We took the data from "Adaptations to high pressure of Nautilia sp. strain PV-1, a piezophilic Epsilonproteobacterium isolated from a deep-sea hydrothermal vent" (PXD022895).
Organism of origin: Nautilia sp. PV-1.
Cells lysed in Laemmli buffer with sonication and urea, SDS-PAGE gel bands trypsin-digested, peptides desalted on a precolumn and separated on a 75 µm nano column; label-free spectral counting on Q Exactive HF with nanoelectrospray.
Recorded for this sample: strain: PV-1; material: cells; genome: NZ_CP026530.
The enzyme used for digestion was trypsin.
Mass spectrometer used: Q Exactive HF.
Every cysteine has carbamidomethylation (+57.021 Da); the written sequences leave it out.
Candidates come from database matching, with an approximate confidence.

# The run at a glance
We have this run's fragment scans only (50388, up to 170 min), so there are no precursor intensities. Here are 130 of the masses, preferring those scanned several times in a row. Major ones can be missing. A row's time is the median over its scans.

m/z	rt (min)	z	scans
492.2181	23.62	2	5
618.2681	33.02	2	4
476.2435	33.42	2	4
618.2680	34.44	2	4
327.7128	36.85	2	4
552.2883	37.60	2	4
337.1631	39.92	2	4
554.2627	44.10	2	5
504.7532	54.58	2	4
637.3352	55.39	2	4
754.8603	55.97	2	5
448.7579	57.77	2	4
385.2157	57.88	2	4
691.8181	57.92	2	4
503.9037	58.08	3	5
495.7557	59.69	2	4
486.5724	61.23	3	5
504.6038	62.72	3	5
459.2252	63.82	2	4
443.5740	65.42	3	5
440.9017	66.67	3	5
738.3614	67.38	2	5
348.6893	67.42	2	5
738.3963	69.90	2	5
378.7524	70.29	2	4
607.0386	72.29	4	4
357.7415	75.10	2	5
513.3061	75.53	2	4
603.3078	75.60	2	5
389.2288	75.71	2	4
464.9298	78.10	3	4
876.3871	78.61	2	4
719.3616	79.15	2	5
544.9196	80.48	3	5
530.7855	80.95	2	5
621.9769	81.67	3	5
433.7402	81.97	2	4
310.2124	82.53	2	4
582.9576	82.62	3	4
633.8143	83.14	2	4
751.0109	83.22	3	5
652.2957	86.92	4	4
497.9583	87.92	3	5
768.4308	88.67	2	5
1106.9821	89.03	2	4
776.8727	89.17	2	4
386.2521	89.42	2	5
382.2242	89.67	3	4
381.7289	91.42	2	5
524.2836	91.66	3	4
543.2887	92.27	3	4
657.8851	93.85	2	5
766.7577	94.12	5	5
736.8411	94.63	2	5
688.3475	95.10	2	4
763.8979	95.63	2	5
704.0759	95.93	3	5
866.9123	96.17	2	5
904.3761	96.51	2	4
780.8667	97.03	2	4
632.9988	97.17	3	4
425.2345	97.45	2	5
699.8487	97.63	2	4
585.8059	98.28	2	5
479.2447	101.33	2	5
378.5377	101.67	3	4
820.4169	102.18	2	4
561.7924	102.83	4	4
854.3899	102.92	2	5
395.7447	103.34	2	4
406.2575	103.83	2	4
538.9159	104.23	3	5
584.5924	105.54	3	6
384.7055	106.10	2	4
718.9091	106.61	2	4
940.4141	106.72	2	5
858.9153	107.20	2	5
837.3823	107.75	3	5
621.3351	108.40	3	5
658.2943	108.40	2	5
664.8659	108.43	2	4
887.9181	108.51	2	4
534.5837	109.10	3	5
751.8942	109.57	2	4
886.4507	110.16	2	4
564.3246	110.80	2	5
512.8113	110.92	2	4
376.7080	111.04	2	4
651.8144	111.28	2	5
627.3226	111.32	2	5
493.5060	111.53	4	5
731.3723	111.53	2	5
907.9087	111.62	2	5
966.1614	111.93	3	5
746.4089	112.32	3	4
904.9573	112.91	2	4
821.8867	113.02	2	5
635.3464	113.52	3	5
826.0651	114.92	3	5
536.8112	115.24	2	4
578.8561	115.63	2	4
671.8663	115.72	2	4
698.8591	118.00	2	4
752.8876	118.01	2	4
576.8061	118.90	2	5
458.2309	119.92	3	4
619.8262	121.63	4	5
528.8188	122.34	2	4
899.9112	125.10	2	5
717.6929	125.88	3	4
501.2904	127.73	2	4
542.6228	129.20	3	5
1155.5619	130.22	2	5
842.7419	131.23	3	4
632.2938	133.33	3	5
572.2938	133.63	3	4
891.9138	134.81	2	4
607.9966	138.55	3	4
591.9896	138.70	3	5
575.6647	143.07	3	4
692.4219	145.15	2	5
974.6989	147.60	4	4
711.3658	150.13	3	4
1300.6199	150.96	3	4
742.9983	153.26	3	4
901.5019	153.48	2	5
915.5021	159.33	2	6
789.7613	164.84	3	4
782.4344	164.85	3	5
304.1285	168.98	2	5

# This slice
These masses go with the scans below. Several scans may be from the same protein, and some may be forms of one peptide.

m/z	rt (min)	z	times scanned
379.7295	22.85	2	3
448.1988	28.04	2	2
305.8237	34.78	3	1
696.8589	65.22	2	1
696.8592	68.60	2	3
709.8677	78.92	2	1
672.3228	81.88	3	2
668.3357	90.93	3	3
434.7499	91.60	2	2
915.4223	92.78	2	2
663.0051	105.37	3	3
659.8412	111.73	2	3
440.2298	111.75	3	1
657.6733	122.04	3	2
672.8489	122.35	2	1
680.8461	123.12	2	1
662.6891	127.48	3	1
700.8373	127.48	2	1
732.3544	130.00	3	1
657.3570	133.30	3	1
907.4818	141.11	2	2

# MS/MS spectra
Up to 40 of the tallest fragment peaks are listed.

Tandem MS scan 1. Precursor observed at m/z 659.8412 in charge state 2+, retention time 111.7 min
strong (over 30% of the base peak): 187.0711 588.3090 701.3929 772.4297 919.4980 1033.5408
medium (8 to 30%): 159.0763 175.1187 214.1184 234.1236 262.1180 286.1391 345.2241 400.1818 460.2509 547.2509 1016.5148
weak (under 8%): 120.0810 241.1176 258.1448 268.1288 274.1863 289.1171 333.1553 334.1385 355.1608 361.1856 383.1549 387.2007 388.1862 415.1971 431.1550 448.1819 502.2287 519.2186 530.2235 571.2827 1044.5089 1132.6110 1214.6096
Peptide call: DAVNFAIQDAVR
Confidence: very strong
Source protein: Extracellular solute-binding protein, family 3 (NAMH_0588, B9L8P6, Nautilia profundicola)
Ion assignments:
120.0810: imm. F
159.0763: a2
175.1187: y1
187.0711: b2
214.1184: internal VN
234.1236: internal NF-CO
258.1448: a3
262.1180: internal NF
268.1288: b3-H2O
274.1863: y2
286.1391: b3
333.1553: internal NFA
345.2241: y3
361.1856: internal VNF
383.1549: b4-NH3
400.1818: b4
460.2509: y4
530.2235: b5-NH3
547.2509: b5
571.2827: y5-NH3
588.3090: y5
701.3929: y6
772.4297: y7
919.4980: y8
1016.5148: y9-NH3
1033.5408: y9
1132.6110: y10

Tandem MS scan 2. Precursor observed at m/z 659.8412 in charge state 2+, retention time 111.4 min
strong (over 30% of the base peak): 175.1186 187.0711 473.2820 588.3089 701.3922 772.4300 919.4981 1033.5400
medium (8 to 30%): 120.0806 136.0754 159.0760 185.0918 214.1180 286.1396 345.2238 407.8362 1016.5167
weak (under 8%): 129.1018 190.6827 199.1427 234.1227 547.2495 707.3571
Same precursor as scan 1 and at about the same time. Shared peaks include scan 1's b5, y1, y3, y5, y6, y7, y8 and y9.
Peptide call: DAVNFAIQDAVR
Confidence: very strong
Source protein: Extracellular solute-binding protein, family 3 (NAMH_0588, B9L8P6, Nautilia profundicola)
Ion assignments:
120.0806: imm. F
159.0760: a2
175.1186: y1
187.0711: b2
214.1180: internal VN
286.1396: b3
345.2238: y3
547.2495: b5
588.3089: y5
701.3922: y6
772.4300: y7
919.4981: y8
1016.5167: y9-NH3
1033.5400: y9

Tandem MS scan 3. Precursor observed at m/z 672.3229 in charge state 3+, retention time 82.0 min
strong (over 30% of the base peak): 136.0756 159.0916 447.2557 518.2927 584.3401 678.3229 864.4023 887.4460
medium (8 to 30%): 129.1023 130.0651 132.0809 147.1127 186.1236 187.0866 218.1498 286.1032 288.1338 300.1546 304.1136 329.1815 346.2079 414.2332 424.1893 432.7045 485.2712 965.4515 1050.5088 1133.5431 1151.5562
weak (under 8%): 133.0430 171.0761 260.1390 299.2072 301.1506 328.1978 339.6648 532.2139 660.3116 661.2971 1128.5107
Peptide call: GKIDAVSTDYTWCATQAK
Confidence: very strong
Source protein: Extracellular solute-binding protein, family 3 (NAMH_0588, B9L8P6, Nautilia profundicola)
Ion assignments:
129.1023: y1-H2O
133.0430: imm. C(cam)
136.0756: imm. Y
147.1127: y1
159.0916: imm. W
186.1236: b2
218.1498: y2
260.1390: internal TW-CO
286.1032: internal STD-H2O
288.1338: internal TW
299.2072: b3
300.1546: internal IDA
301.1506: internal ATQ
304.1136: internal STD
328.1978: y3-H2O
329.1815: y3-NH3
339.6648: y6^2
346.2079: y3
414.2332: b4
424.1893: y7-NH3^2
432.7045: y7^2
447.2557: y4
485.2712: b5
518.2927: y5
584.3401: b6
660.3116: y6-H2O
661.2971: y6-NH3
678.3229: y6
864.4023: y7
887.4460: b9
965.4515: y8
1050.5088: b10
1128.5107: y9
1133.5431: b11-H2O
1151.5562: b11

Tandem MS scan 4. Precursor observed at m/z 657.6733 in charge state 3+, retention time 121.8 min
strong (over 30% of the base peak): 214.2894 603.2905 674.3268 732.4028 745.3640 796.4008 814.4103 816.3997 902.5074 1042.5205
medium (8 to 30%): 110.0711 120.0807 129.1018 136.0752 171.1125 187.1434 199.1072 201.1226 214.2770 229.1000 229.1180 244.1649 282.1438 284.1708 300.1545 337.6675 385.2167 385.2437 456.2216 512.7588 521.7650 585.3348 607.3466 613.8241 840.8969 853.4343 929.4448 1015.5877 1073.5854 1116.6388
Peptide call: IPMVQSGTIDIAAASMTHK
Confidence: strong
Source protein: Extracellular solute-binding protein, family 3 (NAMH_0588, B9L8P6, Nautilia profundicola)
Ion assignments:
110.0711: imm. H
129.1018: y1-H2O
201.1226: internal ID-CO
229.1000: internal PM
229.1180: internal ID
284.1708: y2
300.1545: internal DIA
337.6675: y6^2
385.2167: y3
603.2905: y5
674.3268: y6
745.3640: y7
796.4008: b8-H2O
814.4103: b8
816.3997: y8
1042.5205: b10

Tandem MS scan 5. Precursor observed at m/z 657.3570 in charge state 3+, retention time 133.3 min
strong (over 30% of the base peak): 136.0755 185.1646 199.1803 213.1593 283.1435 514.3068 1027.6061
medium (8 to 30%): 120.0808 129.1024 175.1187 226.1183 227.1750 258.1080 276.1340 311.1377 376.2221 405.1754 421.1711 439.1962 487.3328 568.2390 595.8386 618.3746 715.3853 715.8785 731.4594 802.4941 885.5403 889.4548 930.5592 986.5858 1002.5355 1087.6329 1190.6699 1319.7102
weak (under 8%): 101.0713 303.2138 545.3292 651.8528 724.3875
Peptide call: not identified

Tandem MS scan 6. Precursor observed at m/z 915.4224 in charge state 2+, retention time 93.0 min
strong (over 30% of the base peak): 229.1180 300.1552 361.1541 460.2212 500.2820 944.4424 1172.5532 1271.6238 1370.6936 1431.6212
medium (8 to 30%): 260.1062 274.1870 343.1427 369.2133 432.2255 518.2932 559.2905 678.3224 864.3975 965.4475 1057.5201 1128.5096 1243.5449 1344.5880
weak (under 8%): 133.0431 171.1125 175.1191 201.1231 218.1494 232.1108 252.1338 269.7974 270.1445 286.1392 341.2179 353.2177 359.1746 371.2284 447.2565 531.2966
Against scan 3, this peptide measures about 185.12 Da lighter. The peaks in common include scan 3's y2, y4, y5, y6, y7, y8 and y9. Shifted by that mass: scan 3's b4 to 229.1180 (b2 here), b5 to 300.1552 (b3 here).
Peptide call: IDAVSTDYTWCATQAK
Confidence: very strong
Source protein: Extracellular solute-binding protein, family 3 (NAMH_0588, B9L8P6, Nautilia profundicola)
Ion assignments:
133.0431: imm. C(cam)
171.1125: internal AV
201.1231: a2
218.1494: y2
229.1180: b2
286.1392: internal DAV
300.1552: b3
447.2565: y4
500.2820: y5-H2O
518.2932: y5
678.3224: y6
864.3975: y7
965.4475: y8
1128.5096: y9
1243.5449: y10
1344.5880: y11
1431.6212: y12
Probably mixed in: VTCVVVDISQNDPEVR, 2+, precursor 915.46. Ions: y1 175.1191, y2 274.1870, b3 361.1541, b4 460.2212, b5 559.2905, y8 944.4424, y9 1057.5201, y10 1172.5532, y11 1271.6238, y12 1370.6936

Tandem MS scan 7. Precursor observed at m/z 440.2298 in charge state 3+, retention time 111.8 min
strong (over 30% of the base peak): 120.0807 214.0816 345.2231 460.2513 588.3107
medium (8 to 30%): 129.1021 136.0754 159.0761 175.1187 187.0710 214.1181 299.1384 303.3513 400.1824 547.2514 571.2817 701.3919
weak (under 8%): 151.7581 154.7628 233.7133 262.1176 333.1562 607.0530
Same neutral mass as scan 1, at another charge and at about the same time. Recurring here: that scan's b2, b4, b5, y1, y3, y4, y5 and y6.
Peptide call: DAVNFAIQDAVR
Confidence: very strong
Source protein: Extracellular solute-binding protein, family 3 (NAMH_0588, B9L8P6, Nautilia profundicola)
Ion assignments:
120.0807: imm. F
159.0761: a2
175.1187: y1
187.0710: b2
214.1181: internal VN
262.1176: internal NF
333.1562: internal NFA
345.2231: y3
400.1824: b4
460.2513: y4
547.2514: b5
571.2817: y5-NH3
588.3107: y5
701.3919: y6

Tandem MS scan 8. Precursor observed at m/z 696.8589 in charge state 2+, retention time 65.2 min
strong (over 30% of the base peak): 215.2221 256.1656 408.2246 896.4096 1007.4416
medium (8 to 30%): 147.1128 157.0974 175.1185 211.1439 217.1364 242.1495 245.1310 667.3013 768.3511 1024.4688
Peptide call: VGVIQGATSGDNFK
Confidence: very strong
Source protein: Extracellular solute-binding protein, family 3 (NAMH_0588, B9L8P6, Nautilia profundicola)
Ion assignments:
147.1128: y1
157.0974: b2
242.1495: internal IQ
256.1656: b3
408.2246: y3
667.3013: y6
768.3511: y7
896.4096: y9
1007.4416: y10-NH3
1024.4688: y10

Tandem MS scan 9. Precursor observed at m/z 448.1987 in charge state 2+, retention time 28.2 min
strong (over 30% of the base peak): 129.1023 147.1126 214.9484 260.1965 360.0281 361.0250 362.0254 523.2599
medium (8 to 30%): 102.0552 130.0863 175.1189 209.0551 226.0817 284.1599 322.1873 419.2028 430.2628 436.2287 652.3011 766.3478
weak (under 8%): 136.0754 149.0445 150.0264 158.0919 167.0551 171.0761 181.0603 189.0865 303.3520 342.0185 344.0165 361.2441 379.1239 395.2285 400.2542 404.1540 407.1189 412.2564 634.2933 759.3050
Peptide call: ENESNFR
Confidence: very strong
Source protein: Extracellular solute-binding protein, family 3 (NAMH_0588, B9L8P6, Nautilia profundicola)
Ion assignments:
102.0552: a1
158.0919: y1-NH3
175.1189: y1
226.0817: b2-H2O
322.1873: y2
419.2028: y3-NH3
436.2287: y3
523.2599: y4
634.2933: y5-H2O
652.3011: y5
766.3478: y6

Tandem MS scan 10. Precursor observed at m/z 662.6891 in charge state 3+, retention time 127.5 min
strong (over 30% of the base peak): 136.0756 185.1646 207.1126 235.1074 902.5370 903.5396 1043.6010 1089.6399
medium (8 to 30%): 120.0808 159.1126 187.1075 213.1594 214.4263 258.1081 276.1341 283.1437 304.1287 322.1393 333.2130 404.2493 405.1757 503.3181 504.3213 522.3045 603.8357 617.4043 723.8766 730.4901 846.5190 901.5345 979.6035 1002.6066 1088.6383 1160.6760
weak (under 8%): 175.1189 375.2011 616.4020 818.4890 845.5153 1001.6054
Peptide call: LVYFQEYPQAVM[Oxidation]ALK[Methyl]R
Confidence: very weak
Source protein: Extracellular solute-binding protein, family 3 (NAMH_0588, B9L8P6, Nautilia profundicola), if the peptide is right
Ion assignments:
120.0808: imm. F
136.0756: imm. Y
175.1189: y1
185.1646: a2
213.1594: b2
405.1757: internal FQE
522.3045: y9^2
603.8357: y10^2
723.8766: y12-NH3^2
818.4890: y7
979.6035: y9-CH4SO
1043.6010: y9

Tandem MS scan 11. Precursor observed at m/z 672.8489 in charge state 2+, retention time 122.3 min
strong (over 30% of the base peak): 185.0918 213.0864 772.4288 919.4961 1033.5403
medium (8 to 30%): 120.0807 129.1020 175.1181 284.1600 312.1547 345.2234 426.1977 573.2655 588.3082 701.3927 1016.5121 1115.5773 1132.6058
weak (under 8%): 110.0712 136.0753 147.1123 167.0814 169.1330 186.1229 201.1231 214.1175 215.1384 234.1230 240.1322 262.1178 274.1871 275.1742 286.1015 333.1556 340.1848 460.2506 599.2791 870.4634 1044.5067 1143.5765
Against scan 1, this peptide measures about 26.02 Da heavier. The peaks in common include scan 1's y3, y4, y5, y6, y7, y8, y9 and y10. Moved by the same mass: scan 1's b2 to 213.0864, b3 to 312.1547, b4 to 426.1977, b5 to 573.2655.
Peptide call: [Delta:H(2)C(2)]-DAVNFAIQDAVR
Confidence: strong
Source protein: Extracellular solute-binding protein, family 3 (NAMH_0588, B9L8P6, Nautilia profundicola)
Ion assignments:
120.0807: imm. F
175.1181: y1
185.0918: a2
186.1229: internal VN-CO
213.0864: b2
214.1175: internal VN
234.1230: internal NF-CO
262.1178: internal NF
274.1871: y2
284.1600: a3
312.1547: b3
333.1556: internal NFA
345.2234: y3
426.1977: b4
460.2506: y4
573.2655: b5
588.3082: y5
701.3927: y6
772.4288: y7
919.4961: y8
1016.5121: y9-NH3
1033.5403: y9
1115.5773: y10-NH3
1132.6058: y10

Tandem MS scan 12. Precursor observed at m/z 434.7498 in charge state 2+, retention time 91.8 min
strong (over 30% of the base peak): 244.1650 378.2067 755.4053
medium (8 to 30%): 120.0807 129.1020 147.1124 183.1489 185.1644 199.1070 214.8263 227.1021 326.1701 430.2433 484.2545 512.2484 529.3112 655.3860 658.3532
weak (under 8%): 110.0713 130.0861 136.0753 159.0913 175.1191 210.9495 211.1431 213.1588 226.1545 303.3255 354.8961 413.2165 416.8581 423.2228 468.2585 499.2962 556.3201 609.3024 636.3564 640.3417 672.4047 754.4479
Peptide call: LPEVWPK
Confidence: very strong
Source protein: Extracellular solute-binding protein, family 3 (NAMH_0588, B9L8P6, Nautilia profundicola)
Ion assignments:
129.1020: y1-H2O
130.0861: y1-NH3
147.1124: y1
159.0913: imm. W
183.1489: a2
199.1070: internal PE-CO
211.1431: b2
226.1545: y2-H2O
227.1021: internal PE
244.1650: y2
326.1701: internal PEV
378.2067: y6^2
413.2165: y3-NH3
430.2433: y3
512.2484: internal PEVW
529.3112: y4
609.3024: internal PEVWP
640.3417: y5-H2O
658.3532: y5
755.4053: y6

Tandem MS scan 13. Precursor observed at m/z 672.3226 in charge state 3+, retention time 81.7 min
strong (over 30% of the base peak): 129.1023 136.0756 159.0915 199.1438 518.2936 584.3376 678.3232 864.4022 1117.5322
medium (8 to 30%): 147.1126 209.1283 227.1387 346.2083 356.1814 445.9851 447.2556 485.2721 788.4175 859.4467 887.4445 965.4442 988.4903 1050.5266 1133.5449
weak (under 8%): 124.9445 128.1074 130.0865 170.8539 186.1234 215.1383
Same precursor as scan 3 and at about the same time. Shared peaks include that scan's b9, y1, y3, y4, y5, y6, y7 and y8.
Peptide call: GKIDAVSTDYTWCATQAK
Confidence: very strong
Source protein: Extracellular solute-binding protein, family 3 (NAMH_0588, B9L8P6, Nautilia profundicola)
Ion assignments:
129.1023: y1-H2O
130.0865: y1-NH3
136.0756: imm. Y
147.1126: y1
159.0915: imm. W
186.1234: b2
346.2083: y3
447.2556: y4
485.2721: b5
518.2936: y5
584.3376: b6
678.3232: y6
859.4467: a9
864.4022: y7
887.4445: b9
965.4442: y8
1133.5449: b11-H2O

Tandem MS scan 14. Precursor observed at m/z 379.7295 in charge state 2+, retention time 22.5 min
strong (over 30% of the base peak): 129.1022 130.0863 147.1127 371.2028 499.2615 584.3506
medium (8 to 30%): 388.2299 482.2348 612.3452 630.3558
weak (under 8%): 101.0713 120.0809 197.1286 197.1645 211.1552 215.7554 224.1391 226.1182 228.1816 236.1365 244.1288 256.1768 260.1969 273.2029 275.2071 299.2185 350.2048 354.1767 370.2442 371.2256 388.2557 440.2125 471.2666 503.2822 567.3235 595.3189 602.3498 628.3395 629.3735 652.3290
Peptide call: unidentified

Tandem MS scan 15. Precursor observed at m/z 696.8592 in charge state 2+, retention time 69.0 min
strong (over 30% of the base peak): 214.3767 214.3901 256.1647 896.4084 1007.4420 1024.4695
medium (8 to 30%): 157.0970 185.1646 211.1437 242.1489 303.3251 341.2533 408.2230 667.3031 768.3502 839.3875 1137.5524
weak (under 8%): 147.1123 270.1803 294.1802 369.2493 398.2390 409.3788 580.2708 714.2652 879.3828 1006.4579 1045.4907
Same precursor as scan 8, but 4 min later. Shared peaks include that scan's b2, b3, y1, y3, y6, y7, y9 and y10.
Peptide call: VGVIQGATSGDNFK
Confidence: very strong
Source protein: Extracellular solute-binding protein, family 3 (NAMH_0588, B9L8P6, Nautilia profundicola)
Ion assignments:
147.1123: y1
157.0970: b2
242.1489: internal IQ
256.1647: b3
270.1803: internal GVI
294.1802: y2
341.2533: a4
369.2493: b4
398.2390: internal GVIQ
408.2230: y3
580.2708: y5
667.3031: y6
768.3502: y7
839.3875: y8
879.3828: y9-NH3
896.4084: y9
1006.4579: y10-H2O
1007.4420: y10-NH3
1024.4695: y10
1137.5524: y11

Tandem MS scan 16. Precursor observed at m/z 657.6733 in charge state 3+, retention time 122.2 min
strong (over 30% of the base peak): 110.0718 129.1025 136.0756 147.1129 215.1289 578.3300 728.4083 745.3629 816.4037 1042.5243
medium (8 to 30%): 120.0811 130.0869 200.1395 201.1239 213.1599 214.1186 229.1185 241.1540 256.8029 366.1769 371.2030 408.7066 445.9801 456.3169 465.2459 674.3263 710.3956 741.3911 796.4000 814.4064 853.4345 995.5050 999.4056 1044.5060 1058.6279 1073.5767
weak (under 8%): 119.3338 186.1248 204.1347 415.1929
The same precursor as scan 4 and at about the same time. The peaks in common include that scan's b8, b10, y6, y7 and y8.
Peptide call: IPMVQSGTIDIAAASMTHK
Confidence: strong
Source protein: Extracellular solute-binding protein, family 3 (NAMH_0588, B9L8P6, Nautilia profundicola)
Ion assignments:
110.0718: imm. H
129.1025: y1-H2O
130.0869: y1-NH3
147.1129: y1
214.1186: internal AAA
408.7066: y8^2
465.2459: y9^2
674.3263: y6
745.3629: y7
796.4000: b8-H2O
814.4064: b8
816.4037: y8
1042.5243: b10
1044.5060: y10

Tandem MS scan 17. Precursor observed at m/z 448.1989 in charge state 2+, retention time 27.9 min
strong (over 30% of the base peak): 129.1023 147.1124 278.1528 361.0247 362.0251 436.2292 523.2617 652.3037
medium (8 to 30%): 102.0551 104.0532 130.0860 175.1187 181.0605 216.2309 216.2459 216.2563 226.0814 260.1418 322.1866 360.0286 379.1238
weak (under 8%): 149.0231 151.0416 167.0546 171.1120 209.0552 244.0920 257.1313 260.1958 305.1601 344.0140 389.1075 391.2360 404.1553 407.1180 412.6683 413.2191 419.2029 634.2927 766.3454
The same precursor as scan 9 and at about the same time. Shared peaks include scan 9's y1, y2, y3, y4, y5 and y6.
Peptide call: ENESNFR
Confidence: very strong
Source protein: Extracellular solute-binding protein, family 3 (NAMH_0588, B9L8P6, Nautilia profundicola)
Ion assignments:
102.0551: a1
175.1187: y1
226.0814: b2-H2O
244.0920: b2
305.1601: y2-NH3
322.1866: y2
419.2029: y3-NH3
436.2292: y3
523.2617: y4
634.2927: y5-H2O
652.3037: y5
766.3454: y6

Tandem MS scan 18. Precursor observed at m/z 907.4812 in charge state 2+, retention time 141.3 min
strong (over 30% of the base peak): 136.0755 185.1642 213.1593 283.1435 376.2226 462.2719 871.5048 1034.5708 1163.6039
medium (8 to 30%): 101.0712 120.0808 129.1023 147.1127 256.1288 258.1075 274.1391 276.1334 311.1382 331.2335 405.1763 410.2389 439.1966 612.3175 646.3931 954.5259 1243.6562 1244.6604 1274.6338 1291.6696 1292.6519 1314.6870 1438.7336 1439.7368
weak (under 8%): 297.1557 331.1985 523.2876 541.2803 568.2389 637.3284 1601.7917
Peptide call: not identified

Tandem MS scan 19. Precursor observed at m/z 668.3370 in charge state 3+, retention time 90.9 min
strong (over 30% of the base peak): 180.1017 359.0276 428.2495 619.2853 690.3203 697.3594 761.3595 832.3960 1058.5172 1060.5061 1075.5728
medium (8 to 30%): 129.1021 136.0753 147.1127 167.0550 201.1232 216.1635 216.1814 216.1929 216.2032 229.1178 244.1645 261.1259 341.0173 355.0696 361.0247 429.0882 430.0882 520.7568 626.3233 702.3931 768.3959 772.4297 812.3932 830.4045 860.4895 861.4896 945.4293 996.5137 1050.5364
Peptide call: IPM[Oxidation]VQSGTIDIAAASM[Oxidation]THK
Confidence: strong
Source protein: Extracellular solute-binding protein, family 3 (NAMH_0588, B9L8P6, Nautilia profundicola)
Ion assignments:
129.1021: y1-H2O
147.1127: y1
619.2853: y5
626.3233: y6-CH4SO
690.3203: y6
697.3594: y7-CH4SO
761.3595: y7
768.3959: y8-CH4SO
812.3932: b8-H2O
830.4045: b8
832.3960: y8
996.5137: y10-CH4SO
1058.5172: b10
1060.5061: y10

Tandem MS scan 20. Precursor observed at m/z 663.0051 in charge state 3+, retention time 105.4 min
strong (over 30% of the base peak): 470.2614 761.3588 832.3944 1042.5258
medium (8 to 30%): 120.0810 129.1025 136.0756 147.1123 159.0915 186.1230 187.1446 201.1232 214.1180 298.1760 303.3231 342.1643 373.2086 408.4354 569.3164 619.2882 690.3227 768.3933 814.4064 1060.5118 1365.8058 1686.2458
Compared with scan 19, the neutral mass is about 16.00 Da lighter. The peaks in common include scan 19's y1, y5, y6, y7, y8 and y10. Moved by the same mass: that scan's b8 to 814.4064, b10 to 1042.5258.
Peptide call: IPMVQSGTIDIAAASM[Oxidation]THK
Confidence: very strong
Source protein: Extracellular solute-binding protein, family 3 (NAMH_0588, B9L8P6, Nautilia profundicola)
Ion assignments:
129.1025: y1-H2O
147.1123: y1
214.1180: internal AAA
569.3164: b5
619.2882: y5
690.3227: y6
761.3588: y7
768.3933: y8-CH4SO
814.4064: b8
832.3944: y8
1042.5258: b10
1060.5118: y10

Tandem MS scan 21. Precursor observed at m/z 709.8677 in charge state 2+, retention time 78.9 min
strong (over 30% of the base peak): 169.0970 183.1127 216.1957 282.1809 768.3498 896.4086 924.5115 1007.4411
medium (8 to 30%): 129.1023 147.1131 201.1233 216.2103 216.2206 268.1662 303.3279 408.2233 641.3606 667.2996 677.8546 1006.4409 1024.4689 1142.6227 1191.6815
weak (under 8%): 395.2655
Relative to scan 15, the neutral mass is about 26.02 Da heavier. Recurring here: that scan's y1, y3, y6, y7, y9 and y10. Shifted by that mass: that scan's b2 to 183.1127, b3 to 282.1809, b4 to 395.2655.
Peptide call: [Delta:H(2)C(2)]-VGVIQGATSGDNFK
Confidence: strong
Source protein: Extracellular solute-binding protein, family 3 (NAMH_0588, B9L8P6, Nautilia profundicola)
Ion assignments:
129.1023: y1-H2O
147.1131: y1
183.1127: b2
282.1809: b3
395.2655: b4
408.2233: y3
667.2996: y6
768.3498: y7
896.4086: y9
1007.4411: y10-NH3
1024.4689: y10

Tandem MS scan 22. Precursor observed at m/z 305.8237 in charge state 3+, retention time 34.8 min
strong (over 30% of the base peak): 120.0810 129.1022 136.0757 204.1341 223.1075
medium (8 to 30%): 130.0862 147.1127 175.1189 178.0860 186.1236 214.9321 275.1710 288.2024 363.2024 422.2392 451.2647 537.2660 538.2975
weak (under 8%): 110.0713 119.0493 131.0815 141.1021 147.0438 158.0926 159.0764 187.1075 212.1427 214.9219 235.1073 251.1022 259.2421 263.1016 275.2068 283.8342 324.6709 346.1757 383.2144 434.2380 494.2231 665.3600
Peptide call: SYKDFAGK
Confidence: very strong
Source protein: Extracellular solute-binding protein, family 3 (NAMH_0588, B9L8P6, Nautilia profundicola)
Ion assignments:
120.0810: imm. F
129.1022: y1-H2O
130.0862: y1-NH3
136.0757: imm. Y
147.1127: y1
186.1236: y2-H2O
187.1075: y2-NH3
204.1341: y2
223.1075: a2
235.1073: internal DF-CO
251.1022: b2
263.1016: internal DF
275.1710: y3
324.6709: y6-NH3^2
422.2392: y4
494.2231: b4
537.2660: y5
665.3600: y6

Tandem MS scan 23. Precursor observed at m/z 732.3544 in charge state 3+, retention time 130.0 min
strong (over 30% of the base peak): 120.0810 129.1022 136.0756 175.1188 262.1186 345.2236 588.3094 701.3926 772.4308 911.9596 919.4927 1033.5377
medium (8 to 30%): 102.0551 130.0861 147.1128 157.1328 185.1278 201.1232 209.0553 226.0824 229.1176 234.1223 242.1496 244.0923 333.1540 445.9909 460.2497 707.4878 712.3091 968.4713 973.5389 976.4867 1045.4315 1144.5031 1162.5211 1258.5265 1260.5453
Relative to scan 1, the neutral mass is about 876.37 Da heavier. Shared peaks include scan 1's y1, y3, y4, y5, y6, y7, y8 and y9. Moved by the same mass: scan 1's b3 to 1162.5211 (b10 here).
Peptide call: ENESNFRDAVNFAIQDAVR
Confidence: very strong
Source protein: Extracellular solute-binding protein, family 3 (NAMH_0588, B9L8P6, Nautilia profundicola)
Ion assignments:
102.0551: a1
120.0810: imm. F
157.1328: internal AI-CO
175.1188: y1
185.1278: internal AI
226.0824: b2-H2O
234.1223: internal NF-CO
242.1496: internal IQ
244.0923: b2
262.1186: internal NF
333.1540: internal NFA
345.2236: y3
460.2497: y4
588.3094: y5
701.3926: y6
712.3091: b12^2
772.4308: y7
911.9596: y16^2
919.4927: y8
976.4867: y17^2
1033.5377: y9
1045.4315: b9-H2O
1144.5031: b10-H2O
1162.5211: b10

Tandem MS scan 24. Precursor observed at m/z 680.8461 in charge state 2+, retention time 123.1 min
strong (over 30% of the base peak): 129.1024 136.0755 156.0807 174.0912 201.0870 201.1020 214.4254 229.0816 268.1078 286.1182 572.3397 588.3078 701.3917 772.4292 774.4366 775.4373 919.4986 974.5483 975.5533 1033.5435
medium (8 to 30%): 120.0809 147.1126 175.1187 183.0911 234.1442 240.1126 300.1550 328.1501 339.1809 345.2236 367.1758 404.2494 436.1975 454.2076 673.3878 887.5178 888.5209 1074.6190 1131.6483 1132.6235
Against scan 1, the neutral mass is about 42.01 Da heavier. Shared peaks include scan 1's y1, y3, y5, y6, y7, y8 and y9. Moved by the same mass: scan 1's b2 to 229.0816, b3 to 328.1501.
Peptide call: [Acetyl]-DAVNFAIQDAVR
Confidence: moderate
Source protein: Extracellular solute-binding protein, family 3 (NAMH_0588, B9L8P6, Nautilia profundicola), if the peptide is right
Ion assignments:
120.0809: imm. F
175.1187: y1
201.0870: a2
229.0816: b2
300.1550: a3
328.1501: b3
345.2236: y3
588.3078: y5
701.3917: y6
772.4292: y7
919.4986: y8
1033.5435: y9

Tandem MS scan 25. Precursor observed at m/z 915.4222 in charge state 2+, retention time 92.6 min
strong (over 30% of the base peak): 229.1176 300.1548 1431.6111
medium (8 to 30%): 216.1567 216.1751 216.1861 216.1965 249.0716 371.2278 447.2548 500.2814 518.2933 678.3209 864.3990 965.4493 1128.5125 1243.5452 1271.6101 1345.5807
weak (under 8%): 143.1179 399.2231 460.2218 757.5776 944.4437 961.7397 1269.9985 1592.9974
Same precursor as scan 6 and at about the same time. Shared peaks include that scan's y4, y5, y6, y7, y8, y9, y10 and y12.
Peptide call: IDAVSTDYTWCATQAK
Confidence: very strong
Source protein: Extracellular solute-binding protein, family 3 (NAMH_0588, B9L8P6, Nautilia profundicola)
Ion assignments:
229.1176: b2
300.1548: b3
371.2278: a4
399.2231: b4
447.2548: y4
500.2814: y5-H2O
518.2933: y5
678.3209: y6
864.3990: y7
965.4493: y8
1128.5125: y9
1243.5452: y10
1431.6111: y12

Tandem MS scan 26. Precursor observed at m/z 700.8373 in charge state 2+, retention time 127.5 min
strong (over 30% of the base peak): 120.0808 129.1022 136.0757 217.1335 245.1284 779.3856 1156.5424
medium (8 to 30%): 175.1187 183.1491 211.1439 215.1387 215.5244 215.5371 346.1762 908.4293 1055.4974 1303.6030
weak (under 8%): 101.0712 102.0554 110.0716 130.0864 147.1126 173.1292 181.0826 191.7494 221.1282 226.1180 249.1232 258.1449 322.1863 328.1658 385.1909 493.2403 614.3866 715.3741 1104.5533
Peptide call: PFTFEPYGMGVR
Confidence: very strong
Source protein: Extracellular solute-binding protein, family 3 (NAMH_0588, B9L8P6, Nautilia profundicola)
Ion assignments:
102.0554: imm. E
120.0808: imm. F
136.0757: imm. Y
175.1187: y1
217.1335: a2
221.1282: internal FT-CO
245.1284: b2
249.1232: internal FT
328.1658: b3-H2O
346.1762: b3
493.2403: b4
779.3856: y7
908.4293: y8
1055.4974: y9
1156.5424: y10
1303.6030: y11

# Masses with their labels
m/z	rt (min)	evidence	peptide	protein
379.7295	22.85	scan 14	unlabelled	-
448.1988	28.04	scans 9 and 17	ENESNFR	Extracellular solute-binding protein, family 3 (B9L8P6)
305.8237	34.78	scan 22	SYKDFAGK	Extracellular solute-binding protein, family 3 (B9L8P6)
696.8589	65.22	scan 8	VGVIQGATSGDNFK	Extracellular solute-binding protein, family 3 (B9L8P6)
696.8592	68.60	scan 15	VGVIQGATSGDNFK	Extracellular solute-binding protein, family 3 (B9L8P6)
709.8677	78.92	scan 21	[Delta:H(2)C(2)]-VGVIQGATSGDNFK	Extracellular solute-binding protein, family 3 (B9L8P6)
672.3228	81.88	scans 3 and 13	GKIDAVSTDYTWCATQAK	Extracellular solute-binding protein, family 3 (B9L8P6)
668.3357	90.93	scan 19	IPM[Oxidation]VQSGTIDIAAASM[Oxidation]THK	Extracellular solute-binding protein, family 3 (B9L8P6)
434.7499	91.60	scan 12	LPEVWPK	Extracellular solute-binding protein, family 3 (B9L8P6)
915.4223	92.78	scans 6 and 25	IDAVSTDYTWCATQAK	Extracellular solute-binding protein, family 3 (B9L8P6)
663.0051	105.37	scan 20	IPMVQSGTIDIAAASM[Oxidation]THK	Extracellular solute-binding protein, family 3 (B9L8P6)
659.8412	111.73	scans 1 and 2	DAVNFAIQDAVR	Extracellular solute-binding protein, family 3 (B9L8P6)
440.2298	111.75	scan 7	DAVNFAIQDAVR	Extracellular solute-binding protein, family 3 (B9L8P6)
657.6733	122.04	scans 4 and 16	IPMVQSGTIDIAAASMTHK	Extracellular solute-binding protein, family 3 (B9L8P6)
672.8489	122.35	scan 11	[Delta:H(2)C(2)]-DAVNFAIQDAVR	Extracellular solute-binding protein, family 3 (B9L8P6)
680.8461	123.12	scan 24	[Acetyl]-DAVNFAIQDAVR (uncertain)	Extracellular solute-binding protein, family 3 (B9L8P6), if the peptide is right
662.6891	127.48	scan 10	LVYFQEYPQAVM[Oxidation]ALK[Methyl]R (only a guess)	Extracellular solute-binding protein, family 3 (B9L8P6), if the peptide is right
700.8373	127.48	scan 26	PFTFEPYGMGVR	Extracellular solute-binding protein, family 3 (B9L8P6)
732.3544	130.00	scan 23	ENESNFRDAVNFAIQDAVR	Extracellular solute-binding protein, family 3 (B9L8P6)
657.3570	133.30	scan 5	unlabelled	-
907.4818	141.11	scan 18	unlabelled	-

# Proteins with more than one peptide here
- Scans 1, 2, 3, 4, 6, 7, 8, 9, 11, 12, 13, 15, 16, 17, 19, 20, 21, 22, 23, 25 and 26: 10 peptides of Extracellular solute-binding protein, family 3 (NAMH_0588, B9L8P6, Nautilia profundicola). These scans cover residues 82-100, 130-137, 139-152, 176-193, 205-235 and 254-260 of its 260 residues. Scans 10 and 24 may belong here too.